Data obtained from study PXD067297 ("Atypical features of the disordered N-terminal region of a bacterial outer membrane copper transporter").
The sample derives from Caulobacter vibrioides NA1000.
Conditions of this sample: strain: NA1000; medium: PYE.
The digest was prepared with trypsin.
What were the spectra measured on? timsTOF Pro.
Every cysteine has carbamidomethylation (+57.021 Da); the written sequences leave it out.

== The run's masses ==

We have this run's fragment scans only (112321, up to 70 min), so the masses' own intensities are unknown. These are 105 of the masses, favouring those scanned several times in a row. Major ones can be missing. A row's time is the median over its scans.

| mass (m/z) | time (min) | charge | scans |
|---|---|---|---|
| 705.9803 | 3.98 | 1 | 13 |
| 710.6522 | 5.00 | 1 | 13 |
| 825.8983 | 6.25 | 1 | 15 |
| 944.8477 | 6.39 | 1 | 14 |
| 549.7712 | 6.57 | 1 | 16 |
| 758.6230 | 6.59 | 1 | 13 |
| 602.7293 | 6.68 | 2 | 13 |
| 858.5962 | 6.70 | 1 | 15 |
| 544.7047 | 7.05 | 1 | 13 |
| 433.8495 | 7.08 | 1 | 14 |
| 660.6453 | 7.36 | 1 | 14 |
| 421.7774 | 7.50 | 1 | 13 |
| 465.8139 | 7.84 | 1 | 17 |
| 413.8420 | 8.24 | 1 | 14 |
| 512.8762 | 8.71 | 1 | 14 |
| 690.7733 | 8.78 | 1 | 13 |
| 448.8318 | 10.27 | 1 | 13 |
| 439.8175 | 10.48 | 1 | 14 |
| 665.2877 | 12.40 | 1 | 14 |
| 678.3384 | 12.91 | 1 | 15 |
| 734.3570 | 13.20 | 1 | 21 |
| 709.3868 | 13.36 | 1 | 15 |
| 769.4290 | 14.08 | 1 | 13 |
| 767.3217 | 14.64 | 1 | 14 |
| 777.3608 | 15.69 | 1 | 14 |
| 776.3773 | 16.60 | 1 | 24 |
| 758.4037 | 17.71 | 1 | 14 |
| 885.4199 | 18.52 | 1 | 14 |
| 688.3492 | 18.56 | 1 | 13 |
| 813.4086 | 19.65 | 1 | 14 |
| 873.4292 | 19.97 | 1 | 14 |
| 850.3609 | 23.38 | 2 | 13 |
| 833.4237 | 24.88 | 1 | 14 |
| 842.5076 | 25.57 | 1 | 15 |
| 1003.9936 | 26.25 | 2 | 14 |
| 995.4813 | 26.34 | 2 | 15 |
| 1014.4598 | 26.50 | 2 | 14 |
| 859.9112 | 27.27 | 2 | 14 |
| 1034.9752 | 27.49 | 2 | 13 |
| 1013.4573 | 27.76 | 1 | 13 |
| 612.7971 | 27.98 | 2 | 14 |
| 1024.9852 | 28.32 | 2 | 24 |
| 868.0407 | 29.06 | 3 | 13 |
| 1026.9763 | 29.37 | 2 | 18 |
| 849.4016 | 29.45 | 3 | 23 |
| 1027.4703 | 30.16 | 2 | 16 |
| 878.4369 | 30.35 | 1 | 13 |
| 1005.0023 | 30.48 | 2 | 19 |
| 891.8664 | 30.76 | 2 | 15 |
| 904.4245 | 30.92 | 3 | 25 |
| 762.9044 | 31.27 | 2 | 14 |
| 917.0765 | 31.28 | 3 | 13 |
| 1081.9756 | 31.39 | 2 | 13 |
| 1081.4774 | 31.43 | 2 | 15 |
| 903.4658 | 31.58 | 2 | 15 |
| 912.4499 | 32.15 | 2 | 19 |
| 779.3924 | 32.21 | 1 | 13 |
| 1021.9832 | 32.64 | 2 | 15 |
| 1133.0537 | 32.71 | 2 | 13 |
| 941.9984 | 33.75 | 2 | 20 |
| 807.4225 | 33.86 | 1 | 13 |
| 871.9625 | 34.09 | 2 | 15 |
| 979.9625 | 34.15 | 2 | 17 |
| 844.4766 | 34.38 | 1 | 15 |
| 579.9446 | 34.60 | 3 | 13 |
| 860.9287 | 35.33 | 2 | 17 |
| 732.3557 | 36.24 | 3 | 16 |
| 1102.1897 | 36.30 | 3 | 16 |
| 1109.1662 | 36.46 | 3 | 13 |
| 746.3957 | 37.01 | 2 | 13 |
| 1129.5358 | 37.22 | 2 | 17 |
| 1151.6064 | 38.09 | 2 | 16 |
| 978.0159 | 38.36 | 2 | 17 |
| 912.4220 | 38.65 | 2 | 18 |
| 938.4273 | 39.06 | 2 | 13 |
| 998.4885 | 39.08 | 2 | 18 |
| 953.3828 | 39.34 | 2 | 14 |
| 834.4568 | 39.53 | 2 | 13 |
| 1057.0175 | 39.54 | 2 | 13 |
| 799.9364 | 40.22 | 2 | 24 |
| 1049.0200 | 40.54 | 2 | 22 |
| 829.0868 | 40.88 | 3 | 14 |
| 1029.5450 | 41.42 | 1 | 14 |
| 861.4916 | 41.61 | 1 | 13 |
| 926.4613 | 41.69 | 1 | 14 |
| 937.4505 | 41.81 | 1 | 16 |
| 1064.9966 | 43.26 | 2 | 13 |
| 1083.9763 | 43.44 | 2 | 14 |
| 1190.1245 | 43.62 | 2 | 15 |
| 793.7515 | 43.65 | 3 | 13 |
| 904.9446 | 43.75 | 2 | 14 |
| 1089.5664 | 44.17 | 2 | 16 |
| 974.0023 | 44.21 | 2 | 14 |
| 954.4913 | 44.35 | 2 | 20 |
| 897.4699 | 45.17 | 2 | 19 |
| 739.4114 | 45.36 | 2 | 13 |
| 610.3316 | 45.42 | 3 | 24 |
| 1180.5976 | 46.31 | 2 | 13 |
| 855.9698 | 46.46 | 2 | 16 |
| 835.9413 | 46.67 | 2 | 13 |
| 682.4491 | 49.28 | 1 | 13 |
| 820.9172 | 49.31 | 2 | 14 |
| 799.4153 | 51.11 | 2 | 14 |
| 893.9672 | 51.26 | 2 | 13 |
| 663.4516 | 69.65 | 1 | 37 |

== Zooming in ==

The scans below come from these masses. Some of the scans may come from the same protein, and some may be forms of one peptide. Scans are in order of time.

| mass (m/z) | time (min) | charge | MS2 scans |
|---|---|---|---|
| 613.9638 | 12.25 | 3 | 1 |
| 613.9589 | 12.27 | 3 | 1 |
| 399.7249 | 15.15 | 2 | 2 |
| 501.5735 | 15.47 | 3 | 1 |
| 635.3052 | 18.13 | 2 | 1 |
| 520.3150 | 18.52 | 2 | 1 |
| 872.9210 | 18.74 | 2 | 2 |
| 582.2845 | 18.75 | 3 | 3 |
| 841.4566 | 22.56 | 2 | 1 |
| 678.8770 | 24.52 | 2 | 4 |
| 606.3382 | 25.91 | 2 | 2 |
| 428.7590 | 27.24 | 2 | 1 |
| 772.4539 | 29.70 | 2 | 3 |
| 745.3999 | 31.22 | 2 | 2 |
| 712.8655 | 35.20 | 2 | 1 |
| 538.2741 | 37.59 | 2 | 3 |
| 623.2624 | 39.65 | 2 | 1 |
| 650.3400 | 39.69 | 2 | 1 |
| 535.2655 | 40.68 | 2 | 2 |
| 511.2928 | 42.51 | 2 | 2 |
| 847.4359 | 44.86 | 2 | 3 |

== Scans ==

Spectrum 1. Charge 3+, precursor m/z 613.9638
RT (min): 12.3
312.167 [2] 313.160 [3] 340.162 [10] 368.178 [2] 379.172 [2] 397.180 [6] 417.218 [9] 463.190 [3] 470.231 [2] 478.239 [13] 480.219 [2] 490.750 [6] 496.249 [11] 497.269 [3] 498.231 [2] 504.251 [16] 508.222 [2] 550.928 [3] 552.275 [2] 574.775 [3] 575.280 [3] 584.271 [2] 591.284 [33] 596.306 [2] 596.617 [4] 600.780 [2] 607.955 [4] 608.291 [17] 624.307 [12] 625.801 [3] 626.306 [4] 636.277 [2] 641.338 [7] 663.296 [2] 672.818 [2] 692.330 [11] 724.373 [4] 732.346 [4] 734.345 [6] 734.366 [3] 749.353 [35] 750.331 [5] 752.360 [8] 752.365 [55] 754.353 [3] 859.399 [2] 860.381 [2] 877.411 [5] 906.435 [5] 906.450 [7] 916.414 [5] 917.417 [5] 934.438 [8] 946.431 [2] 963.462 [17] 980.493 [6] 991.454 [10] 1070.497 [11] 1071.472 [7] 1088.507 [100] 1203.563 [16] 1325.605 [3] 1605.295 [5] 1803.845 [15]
Matched peaks: y4+ 417.218, y5+ +S 504.251, y6+ +S 591.284, y7+ +T 692.330, y8+ +G 749.353, y9+ +Q 877.411, y10+ +G 934.438, y11+ +G 991.454, y12+ +P 1088.507, y14++ +QQ 672.818, b4+ 397.180, b5+ +V 496.249, b6+ +Q 624.307, b7+ +Q 752.365, b9+ +PG 906.450, b10+ +G 963.462, b12++ +QG 574.775, y9-H2O+ 859.399, y9-NH3+ 860.381, y10-H2O+ 916.414, y12-H2O+ 1070.497, y12-NH3+ 1071.472, b4-H2O+ 379.172, b5-H2O+ 478.239, b7-NH3++ 368.178, b10-NH3+ 946.431, a7+ 724.373, precursor-H2O+++ 607.955, precursor-NH3+++ 608.291, int QPGG 340.162, int PGGQGT 498.231, b12++ isotope 575.280, y10-H2O+ isotope 917.417
Best hit: ATHSVQQPGGQGTSSGGQR
Certainty: 99%

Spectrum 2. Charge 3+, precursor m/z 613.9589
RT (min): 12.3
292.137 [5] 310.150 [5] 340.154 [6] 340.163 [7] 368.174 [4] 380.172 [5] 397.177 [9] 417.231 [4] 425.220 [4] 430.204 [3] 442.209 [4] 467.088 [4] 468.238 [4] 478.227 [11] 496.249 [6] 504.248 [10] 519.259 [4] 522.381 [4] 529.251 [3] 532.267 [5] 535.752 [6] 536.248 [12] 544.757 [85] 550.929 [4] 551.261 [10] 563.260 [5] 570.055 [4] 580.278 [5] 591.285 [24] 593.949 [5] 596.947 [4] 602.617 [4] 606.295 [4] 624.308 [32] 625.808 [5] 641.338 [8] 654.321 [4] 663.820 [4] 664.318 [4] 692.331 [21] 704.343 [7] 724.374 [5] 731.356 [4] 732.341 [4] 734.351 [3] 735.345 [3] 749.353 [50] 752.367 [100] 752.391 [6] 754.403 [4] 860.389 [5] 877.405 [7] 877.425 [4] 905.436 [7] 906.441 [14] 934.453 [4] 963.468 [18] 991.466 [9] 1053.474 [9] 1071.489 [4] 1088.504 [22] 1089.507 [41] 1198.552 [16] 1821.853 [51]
The same precursor as scan 1 and at about the same time. The peaks in common include scan 1's b10+, y5+, y6+, y7+, y8+, y9+, y11+ and y12+.
Matched peaks: y5+ 504.248, y6+ +S 591.285, y7+ +T 692.331, y8+ +G 749.353, y9+ +Q 877.405, y11+ +GG 991.466, y12+ +P 1088.504, y12++ 544.757, b3+ +ATH 310.150, b4+ +S 397.177, b5+ +V 496.249, b6+ +Q 624.308, b7+ +Q 752.367, b8++ +P 425.220, b9+ +G 906.441, b10+ +G 963.468, y9-NH3+ 860.389, y9-H2O++ 430.204, y12-NH3+ 1071.489, y12-H2O++ 535.752, y12-NH3++ 536.248, y13-H2O+ 1198.552, b3-H2O+ 292.137, b6-H2O+ 606.295, b7-H2O+ 734.351, b7-NH3+ 735.345, b7-NH3++ 368.174, a7+ 724.374, int QPGG 340.163
Best hit: ATHSVQQPGGQGTSSGGQR
Certainty: 99%

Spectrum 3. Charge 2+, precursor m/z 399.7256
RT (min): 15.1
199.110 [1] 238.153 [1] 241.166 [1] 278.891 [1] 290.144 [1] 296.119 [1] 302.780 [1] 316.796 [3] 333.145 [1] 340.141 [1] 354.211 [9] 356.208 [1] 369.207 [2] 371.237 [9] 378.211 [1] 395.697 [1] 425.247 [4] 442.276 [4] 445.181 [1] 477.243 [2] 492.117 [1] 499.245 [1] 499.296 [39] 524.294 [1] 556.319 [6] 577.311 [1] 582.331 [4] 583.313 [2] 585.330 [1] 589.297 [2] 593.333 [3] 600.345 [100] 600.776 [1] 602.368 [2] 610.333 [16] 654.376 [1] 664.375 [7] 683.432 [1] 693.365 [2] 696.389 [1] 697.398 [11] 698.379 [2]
Matched peaks: y3+ +PVR 371.237, y4+ +A 442.276, y5+ +G 499.296, y6+ +T 600.345, y7+ +P 697.398, b2+ +TP 199.110, y3-NH3+ 354.211, y4-NH3+ 425.247, y6-H2O+ 582.331, y6-NH3+ 583.313
Best hit: TPTGAPVR
Certainty: 99%

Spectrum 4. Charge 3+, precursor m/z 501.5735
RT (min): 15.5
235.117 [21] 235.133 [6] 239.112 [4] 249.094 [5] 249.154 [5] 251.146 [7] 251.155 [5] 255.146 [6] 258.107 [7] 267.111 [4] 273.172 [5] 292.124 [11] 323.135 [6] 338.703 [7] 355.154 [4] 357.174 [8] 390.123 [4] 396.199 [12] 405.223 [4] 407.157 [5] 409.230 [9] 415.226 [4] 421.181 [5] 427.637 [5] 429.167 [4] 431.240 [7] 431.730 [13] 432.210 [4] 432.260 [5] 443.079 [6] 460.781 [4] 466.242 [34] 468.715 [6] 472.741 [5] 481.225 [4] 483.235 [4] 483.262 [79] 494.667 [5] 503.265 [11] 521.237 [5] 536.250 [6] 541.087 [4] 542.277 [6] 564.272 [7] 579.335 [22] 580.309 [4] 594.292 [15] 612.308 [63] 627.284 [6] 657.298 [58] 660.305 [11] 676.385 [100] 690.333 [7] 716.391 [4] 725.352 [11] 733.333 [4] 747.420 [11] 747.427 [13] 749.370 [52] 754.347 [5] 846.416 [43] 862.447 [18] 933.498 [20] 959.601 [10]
Matched peaks: y4+ 483.262, y5+ +E 612.308, y6+ +H 749.370, y7+ +P 846.416, y8++ +D 481.225, b2+ +HI 251.146, b4+ +YQ 542.277, b5+ +D 657.298, b6+ +P 754.347, y2-NH3+ 255.146, y4-NH3+ 466.242, y5-H2O+ 594.292, y9-H2O++ 536.250, b3-H2O+ 396.199, int PH 235.117, int YQD 407.157
Best hit: HIYQDPHEPNPR
Certainty: 99%

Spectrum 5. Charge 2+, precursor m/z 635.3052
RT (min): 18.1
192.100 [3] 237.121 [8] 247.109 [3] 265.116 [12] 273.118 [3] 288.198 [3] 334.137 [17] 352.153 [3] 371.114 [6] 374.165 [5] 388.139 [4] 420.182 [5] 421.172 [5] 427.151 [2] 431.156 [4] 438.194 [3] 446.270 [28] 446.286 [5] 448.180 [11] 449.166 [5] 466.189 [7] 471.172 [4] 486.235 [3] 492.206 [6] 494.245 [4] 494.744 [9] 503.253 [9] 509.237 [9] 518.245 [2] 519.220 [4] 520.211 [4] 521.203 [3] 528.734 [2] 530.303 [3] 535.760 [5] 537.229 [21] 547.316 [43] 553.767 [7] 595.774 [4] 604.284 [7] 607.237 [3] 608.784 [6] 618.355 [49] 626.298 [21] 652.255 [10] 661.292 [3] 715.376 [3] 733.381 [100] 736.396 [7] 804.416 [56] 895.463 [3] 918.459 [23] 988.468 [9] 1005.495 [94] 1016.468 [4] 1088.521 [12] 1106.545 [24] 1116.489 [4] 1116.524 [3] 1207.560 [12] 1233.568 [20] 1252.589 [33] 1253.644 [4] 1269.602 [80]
Matched peaks: y2+ +LR 288.198, y4+ +GT 446.270, y5+ +T 547.316, y6+ +A 618.355, y7+ +D 733.381, y8+ +A 804.416, y9+ +N 918.459, y10+ +S 1005.495, y10++ 503.253, y11+ +T 1106.545, y11++ 553.767, b2+ +YT 265.116, b3+ +S 352.153, b4+ +N 466.189, b5+ +A 537.229, b6+ +D 652.255, y7-H2O+ 715.376, y10-NH3+ 988.468, y10-H2O++ 494.245, y10-NH3++ 494.744, y11-H2O+ 1088.521, b2-H2O+ 247.109, b3-H2O+ 334.137, b4-H2O+ 448.180, b4-NH3+ 449.166, b5-H2O+ 519.220, a2+ 237.121, a4+ 438.194, precursor-H2O++ 626.298, precursor+ 1269.602, int SNA 273.118, int TSNA 374.165
Best hit: YTSNADATGTLR
Certainty: 99%

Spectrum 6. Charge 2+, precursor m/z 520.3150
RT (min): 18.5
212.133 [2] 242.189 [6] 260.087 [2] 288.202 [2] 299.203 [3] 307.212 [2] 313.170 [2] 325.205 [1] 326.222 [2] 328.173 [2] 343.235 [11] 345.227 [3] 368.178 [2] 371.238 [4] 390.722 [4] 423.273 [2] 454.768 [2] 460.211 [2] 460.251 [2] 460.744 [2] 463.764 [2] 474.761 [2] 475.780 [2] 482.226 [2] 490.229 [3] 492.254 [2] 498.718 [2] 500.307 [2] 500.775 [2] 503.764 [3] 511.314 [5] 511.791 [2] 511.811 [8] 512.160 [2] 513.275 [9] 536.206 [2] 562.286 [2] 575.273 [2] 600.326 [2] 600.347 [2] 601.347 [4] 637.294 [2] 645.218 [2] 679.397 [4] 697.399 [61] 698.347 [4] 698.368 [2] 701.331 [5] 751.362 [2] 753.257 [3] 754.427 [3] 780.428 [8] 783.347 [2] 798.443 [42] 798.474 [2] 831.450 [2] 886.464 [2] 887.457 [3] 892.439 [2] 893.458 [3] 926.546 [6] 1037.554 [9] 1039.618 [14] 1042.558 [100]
Against scan 3, this peptide measures about 241.18 Da heavier. Shared peaks include scan 3's y3+, y6+ and y7+.
Matched peaks: y3+ +PVR 371.238, y6+ +TGA 600.347, y7+ +P 697.399, y8+ +T 798.443, y9+ +K 926.546, b2+ +IK 242.189, b3+ +T 343.235, y7-H2O+ 679.397, y8-H2O+ 780.428, y8-H2O++ 390.722, y9-H2O++ 454.768, precursor-H2O++ 511.314, precursor-NH3++ 511.811
Best hit: IKTPTGAPVR
Certainty: 99%

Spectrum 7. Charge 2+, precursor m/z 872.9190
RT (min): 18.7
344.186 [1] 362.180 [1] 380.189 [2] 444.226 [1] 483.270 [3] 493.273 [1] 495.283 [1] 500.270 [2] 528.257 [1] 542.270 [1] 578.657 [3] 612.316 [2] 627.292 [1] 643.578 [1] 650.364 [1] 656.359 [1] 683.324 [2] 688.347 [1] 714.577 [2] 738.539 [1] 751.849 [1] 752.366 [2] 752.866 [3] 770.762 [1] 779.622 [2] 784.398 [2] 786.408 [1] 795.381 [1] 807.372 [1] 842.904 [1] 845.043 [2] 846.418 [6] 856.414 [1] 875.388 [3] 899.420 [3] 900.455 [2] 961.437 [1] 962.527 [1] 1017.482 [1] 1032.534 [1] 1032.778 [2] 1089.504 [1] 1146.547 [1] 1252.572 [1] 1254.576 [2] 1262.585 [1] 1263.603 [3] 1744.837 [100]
Against scan 4, this peptide measures about 242.12 Da heavier. Shared peaks include scan 4's y4+, y5+ and y7+. Shifted by that mass: that scan's b2+ to 493.273 (b4+ here), b4+ to 784.398 (b6+ here), b5+ to 899.420 (b7+ here).
Matched peaks: y4+ 483.270, y5+ +E 612.316, y7+ +PH 846.418, y8+ +D 961.437, y9+ +Q 1089.504, y10+ +Y 1252.572, y11++ +I 683.324, y12++ +H 751.849, b3+ +IEH 380.189, b4+ +I 493.273, b6+ +YQ 784.398, b7+ +D 899.420, b10+ +PHE 1262.585, y13-H2O++ 807.372, b3-H2O+ 362.180, precursor+ 1744.837
Best hit: IEHIYQDPHEPNPR
Certainty: 99%

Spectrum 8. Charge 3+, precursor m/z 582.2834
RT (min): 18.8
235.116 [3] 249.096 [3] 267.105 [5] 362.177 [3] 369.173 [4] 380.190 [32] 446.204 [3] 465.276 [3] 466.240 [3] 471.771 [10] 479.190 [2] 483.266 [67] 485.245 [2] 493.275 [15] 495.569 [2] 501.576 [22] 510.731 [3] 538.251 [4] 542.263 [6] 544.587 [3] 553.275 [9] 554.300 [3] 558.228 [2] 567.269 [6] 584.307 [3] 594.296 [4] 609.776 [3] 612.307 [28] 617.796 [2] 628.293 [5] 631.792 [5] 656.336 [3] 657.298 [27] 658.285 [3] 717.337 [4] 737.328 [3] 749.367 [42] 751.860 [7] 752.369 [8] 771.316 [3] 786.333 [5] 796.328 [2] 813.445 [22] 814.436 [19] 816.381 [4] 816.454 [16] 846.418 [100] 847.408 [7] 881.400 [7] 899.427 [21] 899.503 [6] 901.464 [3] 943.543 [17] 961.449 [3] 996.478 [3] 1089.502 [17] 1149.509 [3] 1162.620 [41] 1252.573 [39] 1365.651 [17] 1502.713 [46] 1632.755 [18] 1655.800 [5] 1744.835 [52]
Same neutral mass as scan 7, in a different charge state and at about the same time. The peaks in common include that scan's b7+, y4+, y5+, y7+, y8+, y9+, y10+ and y12++.
Matched peaks: y4+ 483.266, y5+ +E 612.307, y6+ +H 749.367, y7+ +P 846.418, y8+ +D 961.449, y9+ +Q 1089.502, y10+ +Y 1252.573, y11+ +I 1365.651, y12+ +H 1502.713, y12++ 751.860, y12+++ 501.576, y13++ +E 816.381, y13+++ 544.587, b3+ +IEH 380.190, b4+ +I 493.275, b5+ +Y 656.336, b7+ +QD 899.427, b8+ +P 996.478, b9++ +H 567.269, b10++ +E 631.792, y4-NH3+ 466.240, y5-H2O+ 594.296, b3-H2O+ 362.177, precursor+ 1744.835, int DPHE 479.190
Best hit: IEHIYQDPHEPNPR
Certainty: 99%

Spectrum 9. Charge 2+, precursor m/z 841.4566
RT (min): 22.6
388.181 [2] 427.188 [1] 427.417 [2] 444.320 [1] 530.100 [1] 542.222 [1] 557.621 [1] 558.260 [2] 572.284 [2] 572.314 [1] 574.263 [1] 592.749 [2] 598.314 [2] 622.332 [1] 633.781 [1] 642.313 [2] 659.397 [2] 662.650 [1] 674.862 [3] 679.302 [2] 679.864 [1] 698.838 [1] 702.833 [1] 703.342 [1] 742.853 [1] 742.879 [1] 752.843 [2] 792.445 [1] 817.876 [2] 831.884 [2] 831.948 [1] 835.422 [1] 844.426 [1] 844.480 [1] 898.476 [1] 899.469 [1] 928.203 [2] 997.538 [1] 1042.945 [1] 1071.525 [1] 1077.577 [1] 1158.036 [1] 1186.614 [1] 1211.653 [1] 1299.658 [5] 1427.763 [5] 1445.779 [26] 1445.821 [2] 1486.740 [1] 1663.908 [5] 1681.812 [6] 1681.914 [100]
Matched peaks: y8+ 898.476, y11+ +TLV 1211.653, y12++ +H 674.862, y13+ +P 1445.779, b5+ 572.284, b9+ 997.538, y13-H2O+ 1427.763
Best hit: VHPHTLVVNNPAEVR
Certainty: 90%

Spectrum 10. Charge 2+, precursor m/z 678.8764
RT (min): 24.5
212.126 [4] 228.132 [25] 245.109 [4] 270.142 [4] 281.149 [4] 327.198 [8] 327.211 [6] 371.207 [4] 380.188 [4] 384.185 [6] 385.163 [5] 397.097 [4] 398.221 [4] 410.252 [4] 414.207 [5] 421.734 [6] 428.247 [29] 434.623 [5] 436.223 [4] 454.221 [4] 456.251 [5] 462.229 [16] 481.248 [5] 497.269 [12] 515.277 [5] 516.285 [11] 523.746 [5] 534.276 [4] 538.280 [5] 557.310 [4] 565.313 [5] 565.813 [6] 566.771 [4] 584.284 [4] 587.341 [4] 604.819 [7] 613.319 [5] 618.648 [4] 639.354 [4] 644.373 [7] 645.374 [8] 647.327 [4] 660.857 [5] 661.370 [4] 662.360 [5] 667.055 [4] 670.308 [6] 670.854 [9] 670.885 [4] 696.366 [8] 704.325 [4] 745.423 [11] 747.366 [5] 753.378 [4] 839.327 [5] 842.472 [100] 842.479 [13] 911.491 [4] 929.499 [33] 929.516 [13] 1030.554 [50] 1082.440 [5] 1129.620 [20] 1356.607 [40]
Matched peaks: y5+ 587.341, y6+ +G 644.373, y7+ +T 745.423, y8+ +P 842.472, y8++ 421.734, y9+ +S 929.499, y10+ +T 1030.554, y11+ +V 1129.620, y11++ 565.313, b2+ +IN 228.132, b3+ +V 327.198, b4+ +T 428.247, b5+ +S 515.277, y9-H2O+ 911.491, y9-H2O++ 456.251, y12-H2O++ 613.319, b5-H2O+ 497.269, b7-NH3+ 696.366, b8-NH3+ 753.378, y11++ isotope 565.813
Best hit: INVTSPTGAQQLK
Certainty: 99%

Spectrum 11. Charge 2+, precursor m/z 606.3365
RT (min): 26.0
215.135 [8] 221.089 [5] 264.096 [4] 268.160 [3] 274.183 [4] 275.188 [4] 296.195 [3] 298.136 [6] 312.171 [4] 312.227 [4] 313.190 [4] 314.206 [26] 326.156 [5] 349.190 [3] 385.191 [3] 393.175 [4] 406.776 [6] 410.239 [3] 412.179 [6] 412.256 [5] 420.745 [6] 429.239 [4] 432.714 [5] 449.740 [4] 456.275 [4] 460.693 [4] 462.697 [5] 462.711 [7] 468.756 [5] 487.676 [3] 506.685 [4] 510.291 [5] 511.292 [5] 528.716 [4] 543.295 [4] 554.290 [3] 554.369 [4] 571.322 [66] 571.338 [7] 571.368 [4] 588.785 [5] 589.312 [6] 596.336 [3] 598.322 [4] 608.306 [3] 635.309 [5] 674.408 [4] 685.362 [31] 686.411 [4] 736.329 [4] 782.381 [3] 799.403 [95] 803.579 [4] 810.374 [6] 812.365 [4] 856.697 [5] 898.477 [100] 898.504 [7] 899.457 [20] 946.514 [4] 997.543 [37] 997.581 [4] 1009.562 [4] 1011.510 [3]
Matched peaks: y2+ +VR 274.183, y5+ +PAE 571.322, y6+ +N 685.362, y7+ +N 799.403, y8+ +V 898.477, y8++ 449.740, y9+ +V 997.543, b2+ +TL 215.135, b3+ +V 314.206, y5-NH3+ 554.290, y7-NH3+ 782.381, b3-H2O+ 296.195, b5-NH3+ 510.291, int LVV 312.227, int NPAE 412.179
Best hit: TLVVNNPAEVR
Certainty: 99%

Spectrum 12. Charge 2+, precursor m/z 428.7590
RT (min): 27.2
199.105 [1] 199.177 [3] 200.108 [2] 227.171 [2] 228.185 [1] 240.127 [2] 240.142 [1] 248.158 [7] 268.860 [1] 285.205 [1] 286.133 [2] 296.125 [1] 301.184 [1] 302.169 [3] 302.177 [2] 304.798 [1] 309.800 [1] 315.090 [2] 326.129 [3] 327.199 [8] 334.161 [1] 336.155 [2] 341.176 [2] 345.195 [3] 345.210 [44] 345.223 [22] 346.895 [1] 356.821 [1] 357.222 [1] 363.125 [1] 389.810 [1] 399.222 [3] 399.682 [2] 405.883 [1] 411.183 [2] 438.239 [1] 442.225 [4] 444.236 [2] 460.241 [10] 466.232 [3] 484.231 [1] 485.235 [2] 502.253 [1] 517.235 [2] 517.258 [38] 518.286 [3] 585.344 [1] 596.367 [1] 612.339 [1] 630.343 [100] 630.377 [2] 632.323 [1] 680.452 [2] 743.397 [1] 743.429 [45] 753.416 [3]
Matched peaks: y2+ +TK 248.158, y3+ +P 345.210, y4+ +D 460.241, y5+ +G 517.258, y6+ +I 630.343, y7+ +L 743.429, b2+ +LL 227.171, y3-H2O+ 327.199, y4-H2O+ 442.225, y6-H2O+ 612.339, a2+ 199.177, int PT 199.105, int LIGD 399.222
Best hit: LLIGDPTK
Certainty: 99%

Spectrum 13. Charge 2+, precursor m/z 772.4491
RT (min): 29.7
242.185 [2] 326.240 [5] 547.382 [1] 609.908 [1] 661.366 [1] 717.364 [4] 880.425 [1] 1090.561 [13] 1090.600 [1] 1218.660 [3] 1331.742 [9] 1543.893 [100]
Matched peaks: y9+ 717.364, y10+ +Y 880.425, y12+ +PL 1090.561, y13+ +K 1218.660, y14+ +L 1331.742, b3+ +IVL 326.240, precursor+ 1543.893
Best hit: IVLKPLYGGGGSGVAR
Certainty: 90%

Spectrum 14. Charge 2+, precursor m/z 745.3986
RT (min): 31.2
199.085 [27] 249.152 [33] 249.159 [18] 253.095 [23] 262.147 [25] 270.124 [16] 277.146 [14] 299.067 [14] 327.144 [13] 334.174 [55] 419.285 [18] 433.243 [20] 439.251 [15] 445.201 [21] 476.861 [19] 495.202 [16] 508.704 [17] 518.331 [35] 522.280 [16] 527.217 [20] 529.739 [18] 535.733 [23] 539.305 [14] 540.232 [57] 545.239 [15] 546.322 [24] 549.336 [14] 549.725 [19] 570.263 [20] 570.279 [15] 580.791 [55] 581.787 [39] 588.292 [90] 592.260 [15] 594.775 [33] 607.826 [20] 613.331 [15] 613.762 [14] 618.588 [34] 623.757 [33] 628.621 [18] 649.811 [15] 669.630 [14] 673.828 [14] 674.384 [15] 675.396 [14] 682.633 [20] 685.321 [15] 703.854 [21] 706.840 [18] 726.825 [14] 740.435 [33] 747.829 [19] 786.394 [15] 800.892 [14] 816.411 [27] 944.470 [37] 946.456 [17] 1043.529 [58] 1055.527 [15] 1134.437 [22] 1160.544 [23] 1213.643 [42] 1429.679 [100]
Matched peaks: y5+ 588.292, y7+ +EV 816.411, y8+ +Q 944.470, y9+ +V 1043.529, y9++ 522.280, y11+ +GL 1213.643, b3+ +LYG 334.174, b5+ +LV 546.322, b6+ +Q 674.384, y5-H2O+ 570.279, b7-NH3+ 786.394, a2+ 249.159, a5+ 518.331, int YGLV 433.243
Best hit: LYGLVQEVPQSEK
Certainty: 99%

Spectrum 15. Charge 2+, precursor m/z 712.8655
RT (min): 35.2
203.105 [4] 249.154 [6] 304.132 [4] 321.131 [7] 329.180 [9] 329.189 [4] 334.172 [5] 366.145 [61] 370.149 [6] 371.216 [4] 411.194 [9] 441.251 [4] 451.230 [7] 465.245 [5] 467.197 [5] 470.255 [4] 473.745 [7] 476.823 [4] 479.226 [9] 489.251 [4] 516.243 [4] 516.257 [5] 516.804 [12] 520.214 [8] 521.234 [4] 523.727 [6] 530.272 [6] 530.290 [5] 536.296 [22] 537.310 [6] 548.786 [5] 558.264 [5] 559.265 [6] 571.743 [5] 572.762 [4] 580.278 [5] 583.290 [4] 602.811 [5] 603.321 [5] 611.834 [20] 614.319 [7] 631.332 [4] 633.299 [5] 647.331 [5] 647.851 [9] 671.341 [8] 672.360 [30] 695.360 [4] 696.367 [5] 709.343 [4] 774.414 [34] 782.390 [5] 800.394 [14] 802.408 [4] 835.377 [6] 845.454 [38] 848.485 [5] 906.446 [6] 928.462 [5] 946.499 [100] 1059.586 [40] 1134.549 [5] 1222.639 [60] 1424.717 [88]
Matched peaks: y6+ 774.414, y7+ +A 845.454, y8+ +T 946.499, y8++ 473.745, y9+ +I 1059.586, y9++ 530.290, y10+ +Y 1222.639, y10++ 611.834, b3+ +MAY 366.145, b4+ +I 479.226, b5+ +T 580.278, y8-NH3++ 465.245, y10-H2O++ 602.811, y10-NH3++ 603.321, b6-H2O+ 633.299, precursor+ 1424.717, int TATH 411.194
Best hit: MAYITATHFLEK
Certainty: 80%
Alternatives: something else, probability 20%

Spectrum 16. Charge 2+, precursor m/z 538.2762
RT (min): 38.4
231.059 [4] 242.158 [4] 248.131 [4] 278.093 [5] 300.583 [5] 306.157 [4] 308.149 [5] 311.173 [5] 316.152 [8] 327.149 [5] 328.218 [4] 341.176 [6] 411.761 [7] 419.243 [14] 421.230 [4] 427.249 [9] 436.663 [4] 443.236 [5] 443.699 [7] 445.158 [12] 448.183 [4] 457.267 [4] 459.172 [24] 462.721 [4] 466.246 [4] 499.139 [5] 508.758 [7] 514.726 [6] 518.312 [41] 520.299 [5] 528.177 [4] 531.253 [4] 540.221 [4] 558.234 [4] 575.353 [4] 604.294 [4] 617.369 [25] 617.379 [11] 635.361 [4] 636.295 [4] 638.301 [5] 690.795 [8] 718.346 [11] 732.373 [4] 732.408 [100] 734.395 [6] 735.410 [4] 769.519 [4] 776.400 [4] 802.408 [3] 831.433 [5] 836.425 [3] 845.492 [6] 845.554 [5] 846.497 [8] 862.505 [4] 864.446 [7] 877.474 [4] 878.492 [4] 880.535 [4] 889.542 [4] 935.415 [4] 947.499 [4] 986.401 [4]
Matched peaks: y2+ +MR 306.157, y3+ +L 419.243, y4+ +V 518.312, y5+ +V 617.379, y6+ +D 732.408, y7+ +I 845.492, b2+ +DD 231.059, b4+ +ID 459.172, b5+ +V 558.234, b5-H2O+ 540.221, a3+ 316.152
Best hit: DDIDVVLMR
Certainty: 99%

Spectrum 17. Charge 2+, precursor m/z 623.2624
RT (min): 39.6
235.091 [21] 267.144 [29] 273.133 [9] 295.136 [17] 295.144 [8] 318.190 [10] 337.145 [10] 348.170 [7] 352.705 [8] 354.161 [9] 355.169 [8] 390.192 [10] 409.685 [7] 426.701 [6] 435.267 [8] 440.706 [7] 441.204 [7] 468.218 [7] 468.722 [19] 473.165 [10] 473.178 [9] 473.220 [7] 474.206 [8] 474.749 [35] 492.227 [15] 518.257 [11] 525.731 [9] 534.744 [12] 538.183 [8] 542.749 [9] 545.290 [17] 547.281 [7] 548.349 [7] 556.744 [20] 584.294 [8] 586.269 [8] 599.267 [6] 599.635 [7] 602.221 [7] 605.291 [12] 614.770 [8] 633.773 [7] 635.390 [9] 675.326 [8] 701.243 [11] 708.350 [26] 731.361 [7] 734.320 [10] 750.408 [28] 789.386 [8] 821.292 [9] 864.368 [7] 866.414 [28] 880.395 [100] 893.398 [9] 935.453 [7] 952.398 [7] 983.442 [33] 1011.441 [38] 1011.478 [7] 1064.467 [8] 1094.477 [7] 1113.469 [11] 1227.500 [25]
Matched peaks: y2+ +TD 235.091, y5+ +GDM 538.183, y6+ +Y 701.243, b2+ +FF 295.144, b4+ +LH 545.290, b5+ +Y 708.350, b7+ +GD 880.395, b7++ 440.706, b8+ +M 1011.441, b9++ +T 556.744, b9-H2O+ 1094.477, a8+ 983.442, int HYGD 473.178, b7++ isotope 441.204
Best hit: FFLHYGDMTD
Certainty: 99%

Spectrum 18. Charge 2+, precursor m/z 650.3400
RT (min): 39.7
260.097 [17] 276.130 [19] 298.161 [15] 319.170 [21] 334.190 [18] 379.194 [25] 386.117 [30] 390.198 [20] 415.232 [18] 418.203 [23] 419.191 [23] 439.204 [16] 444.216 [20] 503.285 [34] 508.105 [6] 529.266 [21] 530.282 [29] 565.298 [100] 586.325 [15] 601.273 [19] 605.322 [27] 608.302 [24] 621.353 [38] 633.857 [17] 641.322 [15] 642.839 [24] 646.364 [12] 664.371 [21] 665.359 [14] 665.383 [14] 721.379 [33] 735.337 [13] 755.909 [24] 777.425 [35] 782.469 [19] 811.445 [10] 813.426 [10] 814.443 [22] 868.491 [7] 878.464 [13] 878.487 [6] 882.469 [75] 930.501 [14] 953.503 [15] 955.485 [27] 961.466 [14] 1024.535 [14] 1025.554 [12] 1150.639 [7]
Matched peaks: y5+ 565.298, y6+ +V 664.371, y7+ +F 811.445, y8+ +A 882.469, y9+ +A 953.503, y10+ +A 1024.535, b3+ +GAF 276.130, b5+ +AA 418.203, y3-H2O+ 379.194, y6-H2O+ 646.364, int AFVP 415.232, int PAYS 419.191
Best hit: GAFAAAFVPAYSK
Certainty: 99%

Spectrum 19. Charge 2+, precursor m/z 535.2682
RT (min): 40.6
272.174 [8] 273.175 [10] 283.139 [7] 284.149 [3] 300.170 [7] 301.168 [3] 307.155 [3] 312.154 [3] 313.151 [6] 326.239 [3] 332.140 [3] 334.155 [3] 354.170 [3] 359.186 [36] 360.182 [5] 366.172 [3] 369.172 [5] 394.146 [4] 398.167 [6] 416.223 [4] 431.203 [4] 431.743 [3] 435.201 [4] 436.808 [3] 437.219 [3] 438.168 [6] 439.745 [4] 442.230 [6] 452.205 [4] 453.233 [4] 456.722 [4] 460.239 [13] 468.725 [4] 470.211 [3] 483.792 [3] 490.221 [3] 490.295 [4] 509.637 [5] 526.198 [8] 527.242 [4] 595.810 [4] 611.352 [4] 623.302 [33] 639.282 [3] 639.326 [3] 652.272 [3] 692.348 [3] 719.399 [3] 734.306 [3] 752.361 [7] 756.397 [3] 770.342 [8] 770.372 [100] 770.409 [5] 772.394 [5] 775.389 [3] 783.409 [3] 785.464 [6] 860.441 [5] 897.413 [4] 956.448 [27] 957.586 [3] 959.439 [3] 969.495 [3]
Matched peaks: y4+ 460.239, y5+ +Y 623.302, y5++ 312.154, y6+ +F 770.372, y7+ +W 956.448, b2+ +LW 300.170, y4-H2O+ 442.230, y6-H2O+ 752.361, y7-NH3++ 470.211, a2+ 272.174, int WF 334.155
Best hit: LWFYTPDK
Certainty: 99%

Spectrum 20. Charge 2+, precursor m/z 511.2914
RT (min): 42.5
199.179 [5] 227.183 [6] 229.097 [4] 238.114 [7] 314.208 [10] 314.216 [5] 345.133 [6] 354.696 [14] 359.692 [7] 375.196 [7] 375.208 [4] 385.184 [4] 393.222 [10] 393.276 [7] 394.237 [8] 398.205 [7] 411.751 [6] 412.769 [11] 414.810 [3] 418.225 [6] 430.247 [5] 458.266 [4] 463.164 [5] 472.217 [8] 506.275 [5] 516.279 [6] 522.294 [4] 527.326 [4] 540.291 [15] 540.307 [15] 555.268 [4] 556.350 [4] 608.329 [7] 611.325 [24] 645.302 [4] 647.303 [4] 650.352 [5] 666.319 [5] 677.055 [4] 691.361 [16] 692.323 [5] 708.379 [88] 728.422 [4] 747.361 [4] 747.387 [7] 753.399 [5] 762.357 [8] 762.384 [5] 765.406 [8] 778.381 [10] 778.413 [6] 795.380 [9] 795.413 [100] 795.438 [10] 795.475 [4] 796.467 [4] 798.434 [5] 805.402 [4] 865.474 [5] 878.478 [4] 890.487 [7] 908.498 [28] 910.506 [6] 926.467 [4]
Matched peaks: y3+ +FAR 393.222, y4+ +F 540.291, y5+ +A 611.325, y6+ +P 708.379, y6++ 354.696, y7+ +S 795.413, y7++ 398.205, y8+ +L 908.498, b3+ +ILS 314.208, y6-NH3+ 691.361, y7-NH3+ 778.381, y8-H2O+ 890.487, a2+ 199.179
Best hit: ILSPAFFAR
Certainty: 99%

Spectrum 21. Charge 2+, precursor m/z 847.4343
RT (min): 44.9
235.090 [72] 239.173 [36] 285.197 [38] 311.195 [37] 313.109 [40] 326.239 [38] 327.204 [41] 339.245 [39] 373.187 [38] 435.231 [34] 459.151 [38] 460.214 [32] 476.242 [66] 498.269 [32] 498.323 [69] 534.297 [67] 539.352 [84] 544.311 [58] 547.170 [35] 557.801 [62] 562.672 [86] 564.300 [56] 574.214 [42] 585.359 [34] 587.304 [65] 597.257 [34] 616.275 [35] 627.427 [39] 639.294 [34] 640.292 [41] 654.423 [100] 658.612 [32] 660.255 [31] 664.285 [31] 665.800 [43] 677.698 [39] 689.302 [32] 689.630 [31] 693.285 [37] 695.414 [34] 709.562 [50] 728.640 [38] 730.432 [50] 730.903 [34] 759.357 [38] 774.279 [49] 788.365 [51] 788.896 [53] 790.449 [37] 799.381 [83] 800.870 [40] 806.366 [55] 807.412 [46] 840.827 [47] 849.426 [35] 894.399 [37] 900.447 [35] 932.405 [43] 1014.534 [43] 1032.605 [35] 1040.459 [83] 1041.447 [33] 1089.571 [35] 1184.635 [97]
Matched peaks: y2+ +SE 235.090, y6+ 639.294, y10+ 1040.459, b5+ 498.323, b7+ +GV 654.423
Best hit: VALITGVTGQDGAYLSE
Certainty: 60%
Alternatives: something else, probability 40%

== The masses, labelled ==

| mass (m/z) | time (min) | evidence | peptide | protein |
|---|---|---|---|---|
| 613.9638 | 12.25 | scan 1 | ATHSVQQPGGQGTSSGGQR | kdsA |
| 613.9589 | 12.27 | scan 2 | ATHSVQQPGGQGTSSGGQR | kdsA |
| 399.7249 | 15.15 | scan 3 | TPTGAPVR | kdsA |
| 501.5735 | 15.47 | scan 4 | HIYQDPHEPNPR | gmd |
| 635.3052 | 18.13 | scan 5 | YTSNADATGTLR | gmd |
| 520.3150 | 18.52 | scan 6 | IKTPTGAPVR | kdsA |
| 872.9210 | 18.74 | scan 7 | IEHIYQDPHEPNPR | gmd |
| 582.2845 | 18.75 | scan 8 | IEHIYQDPHEPNPR | gmd |
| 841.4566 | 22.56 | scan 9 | VHPHTLVVNNPAEVR | gshB |
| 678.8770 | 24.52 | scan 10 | INVTSPTGAQQLK | gshB |
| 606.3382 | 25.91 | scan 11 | TLVVNNPAEVR | gshB |
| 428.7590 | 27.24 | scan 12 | LLIGDPTK | gmd |
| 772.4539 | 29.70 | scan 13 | IVLKPLYGGGGSGVAR | gshB |
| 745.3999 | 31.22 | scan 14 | LYGLVQEVPQSEK | gmd |
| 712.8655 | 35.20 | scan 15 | MAYITATHFLEK (uncertain) | gshB, if the peptide is right |
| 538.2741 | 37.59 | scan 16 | DDIDVVLMR | gshB |
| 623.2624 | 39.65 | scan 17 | FFLHYGDMTD | gmd |
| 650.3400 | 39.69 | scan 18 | GAFAAAFVPAYSK | mviN |
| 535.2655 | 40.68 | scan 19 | LWFYTPDK | gshB |
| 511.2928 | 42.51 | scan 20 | ILSPAFFAR | mviN |
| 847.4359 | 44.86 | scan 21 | VALITGVTGQDGAYLSE (uncertain) | gmd, if the peptide is right |

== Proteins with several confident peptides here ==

- Scans 1, 2, 3 and 6: 3 peptides of 2-dehydro-3-deoxyphosphooctonate aldolase (kdsA, B8H5A9). These scans cover residues 15-24 and 210-228 of its 287 residues.
- Scans 4, 5, 7, 8, 12, 14 and 17: 6 peptides of GDP-mannose 4,6-dehydratase (gmd, A0A0H3C5Y5). These scans cover residues 49-72, 106-117, 141-153 and 314-321 of its 358 residues. Scan 21 may belong here too.
- Scans 9, 10, 11, 13, 16 and 19: 6 peptides of Glutathione synthetase (gshB, Q9ABS9). These scans cover residues 36-43, 80-88, 107-121, 158-173 and 282-294 of its 317 residues. Scan 15 may belong here too.
- Scans 18 and 20: 2 peptides of Probable lipid II flippase MurJ (mviN, A0A0H3C4E4). These scans cover residues 58-70 and 367-375 of its 520 residues.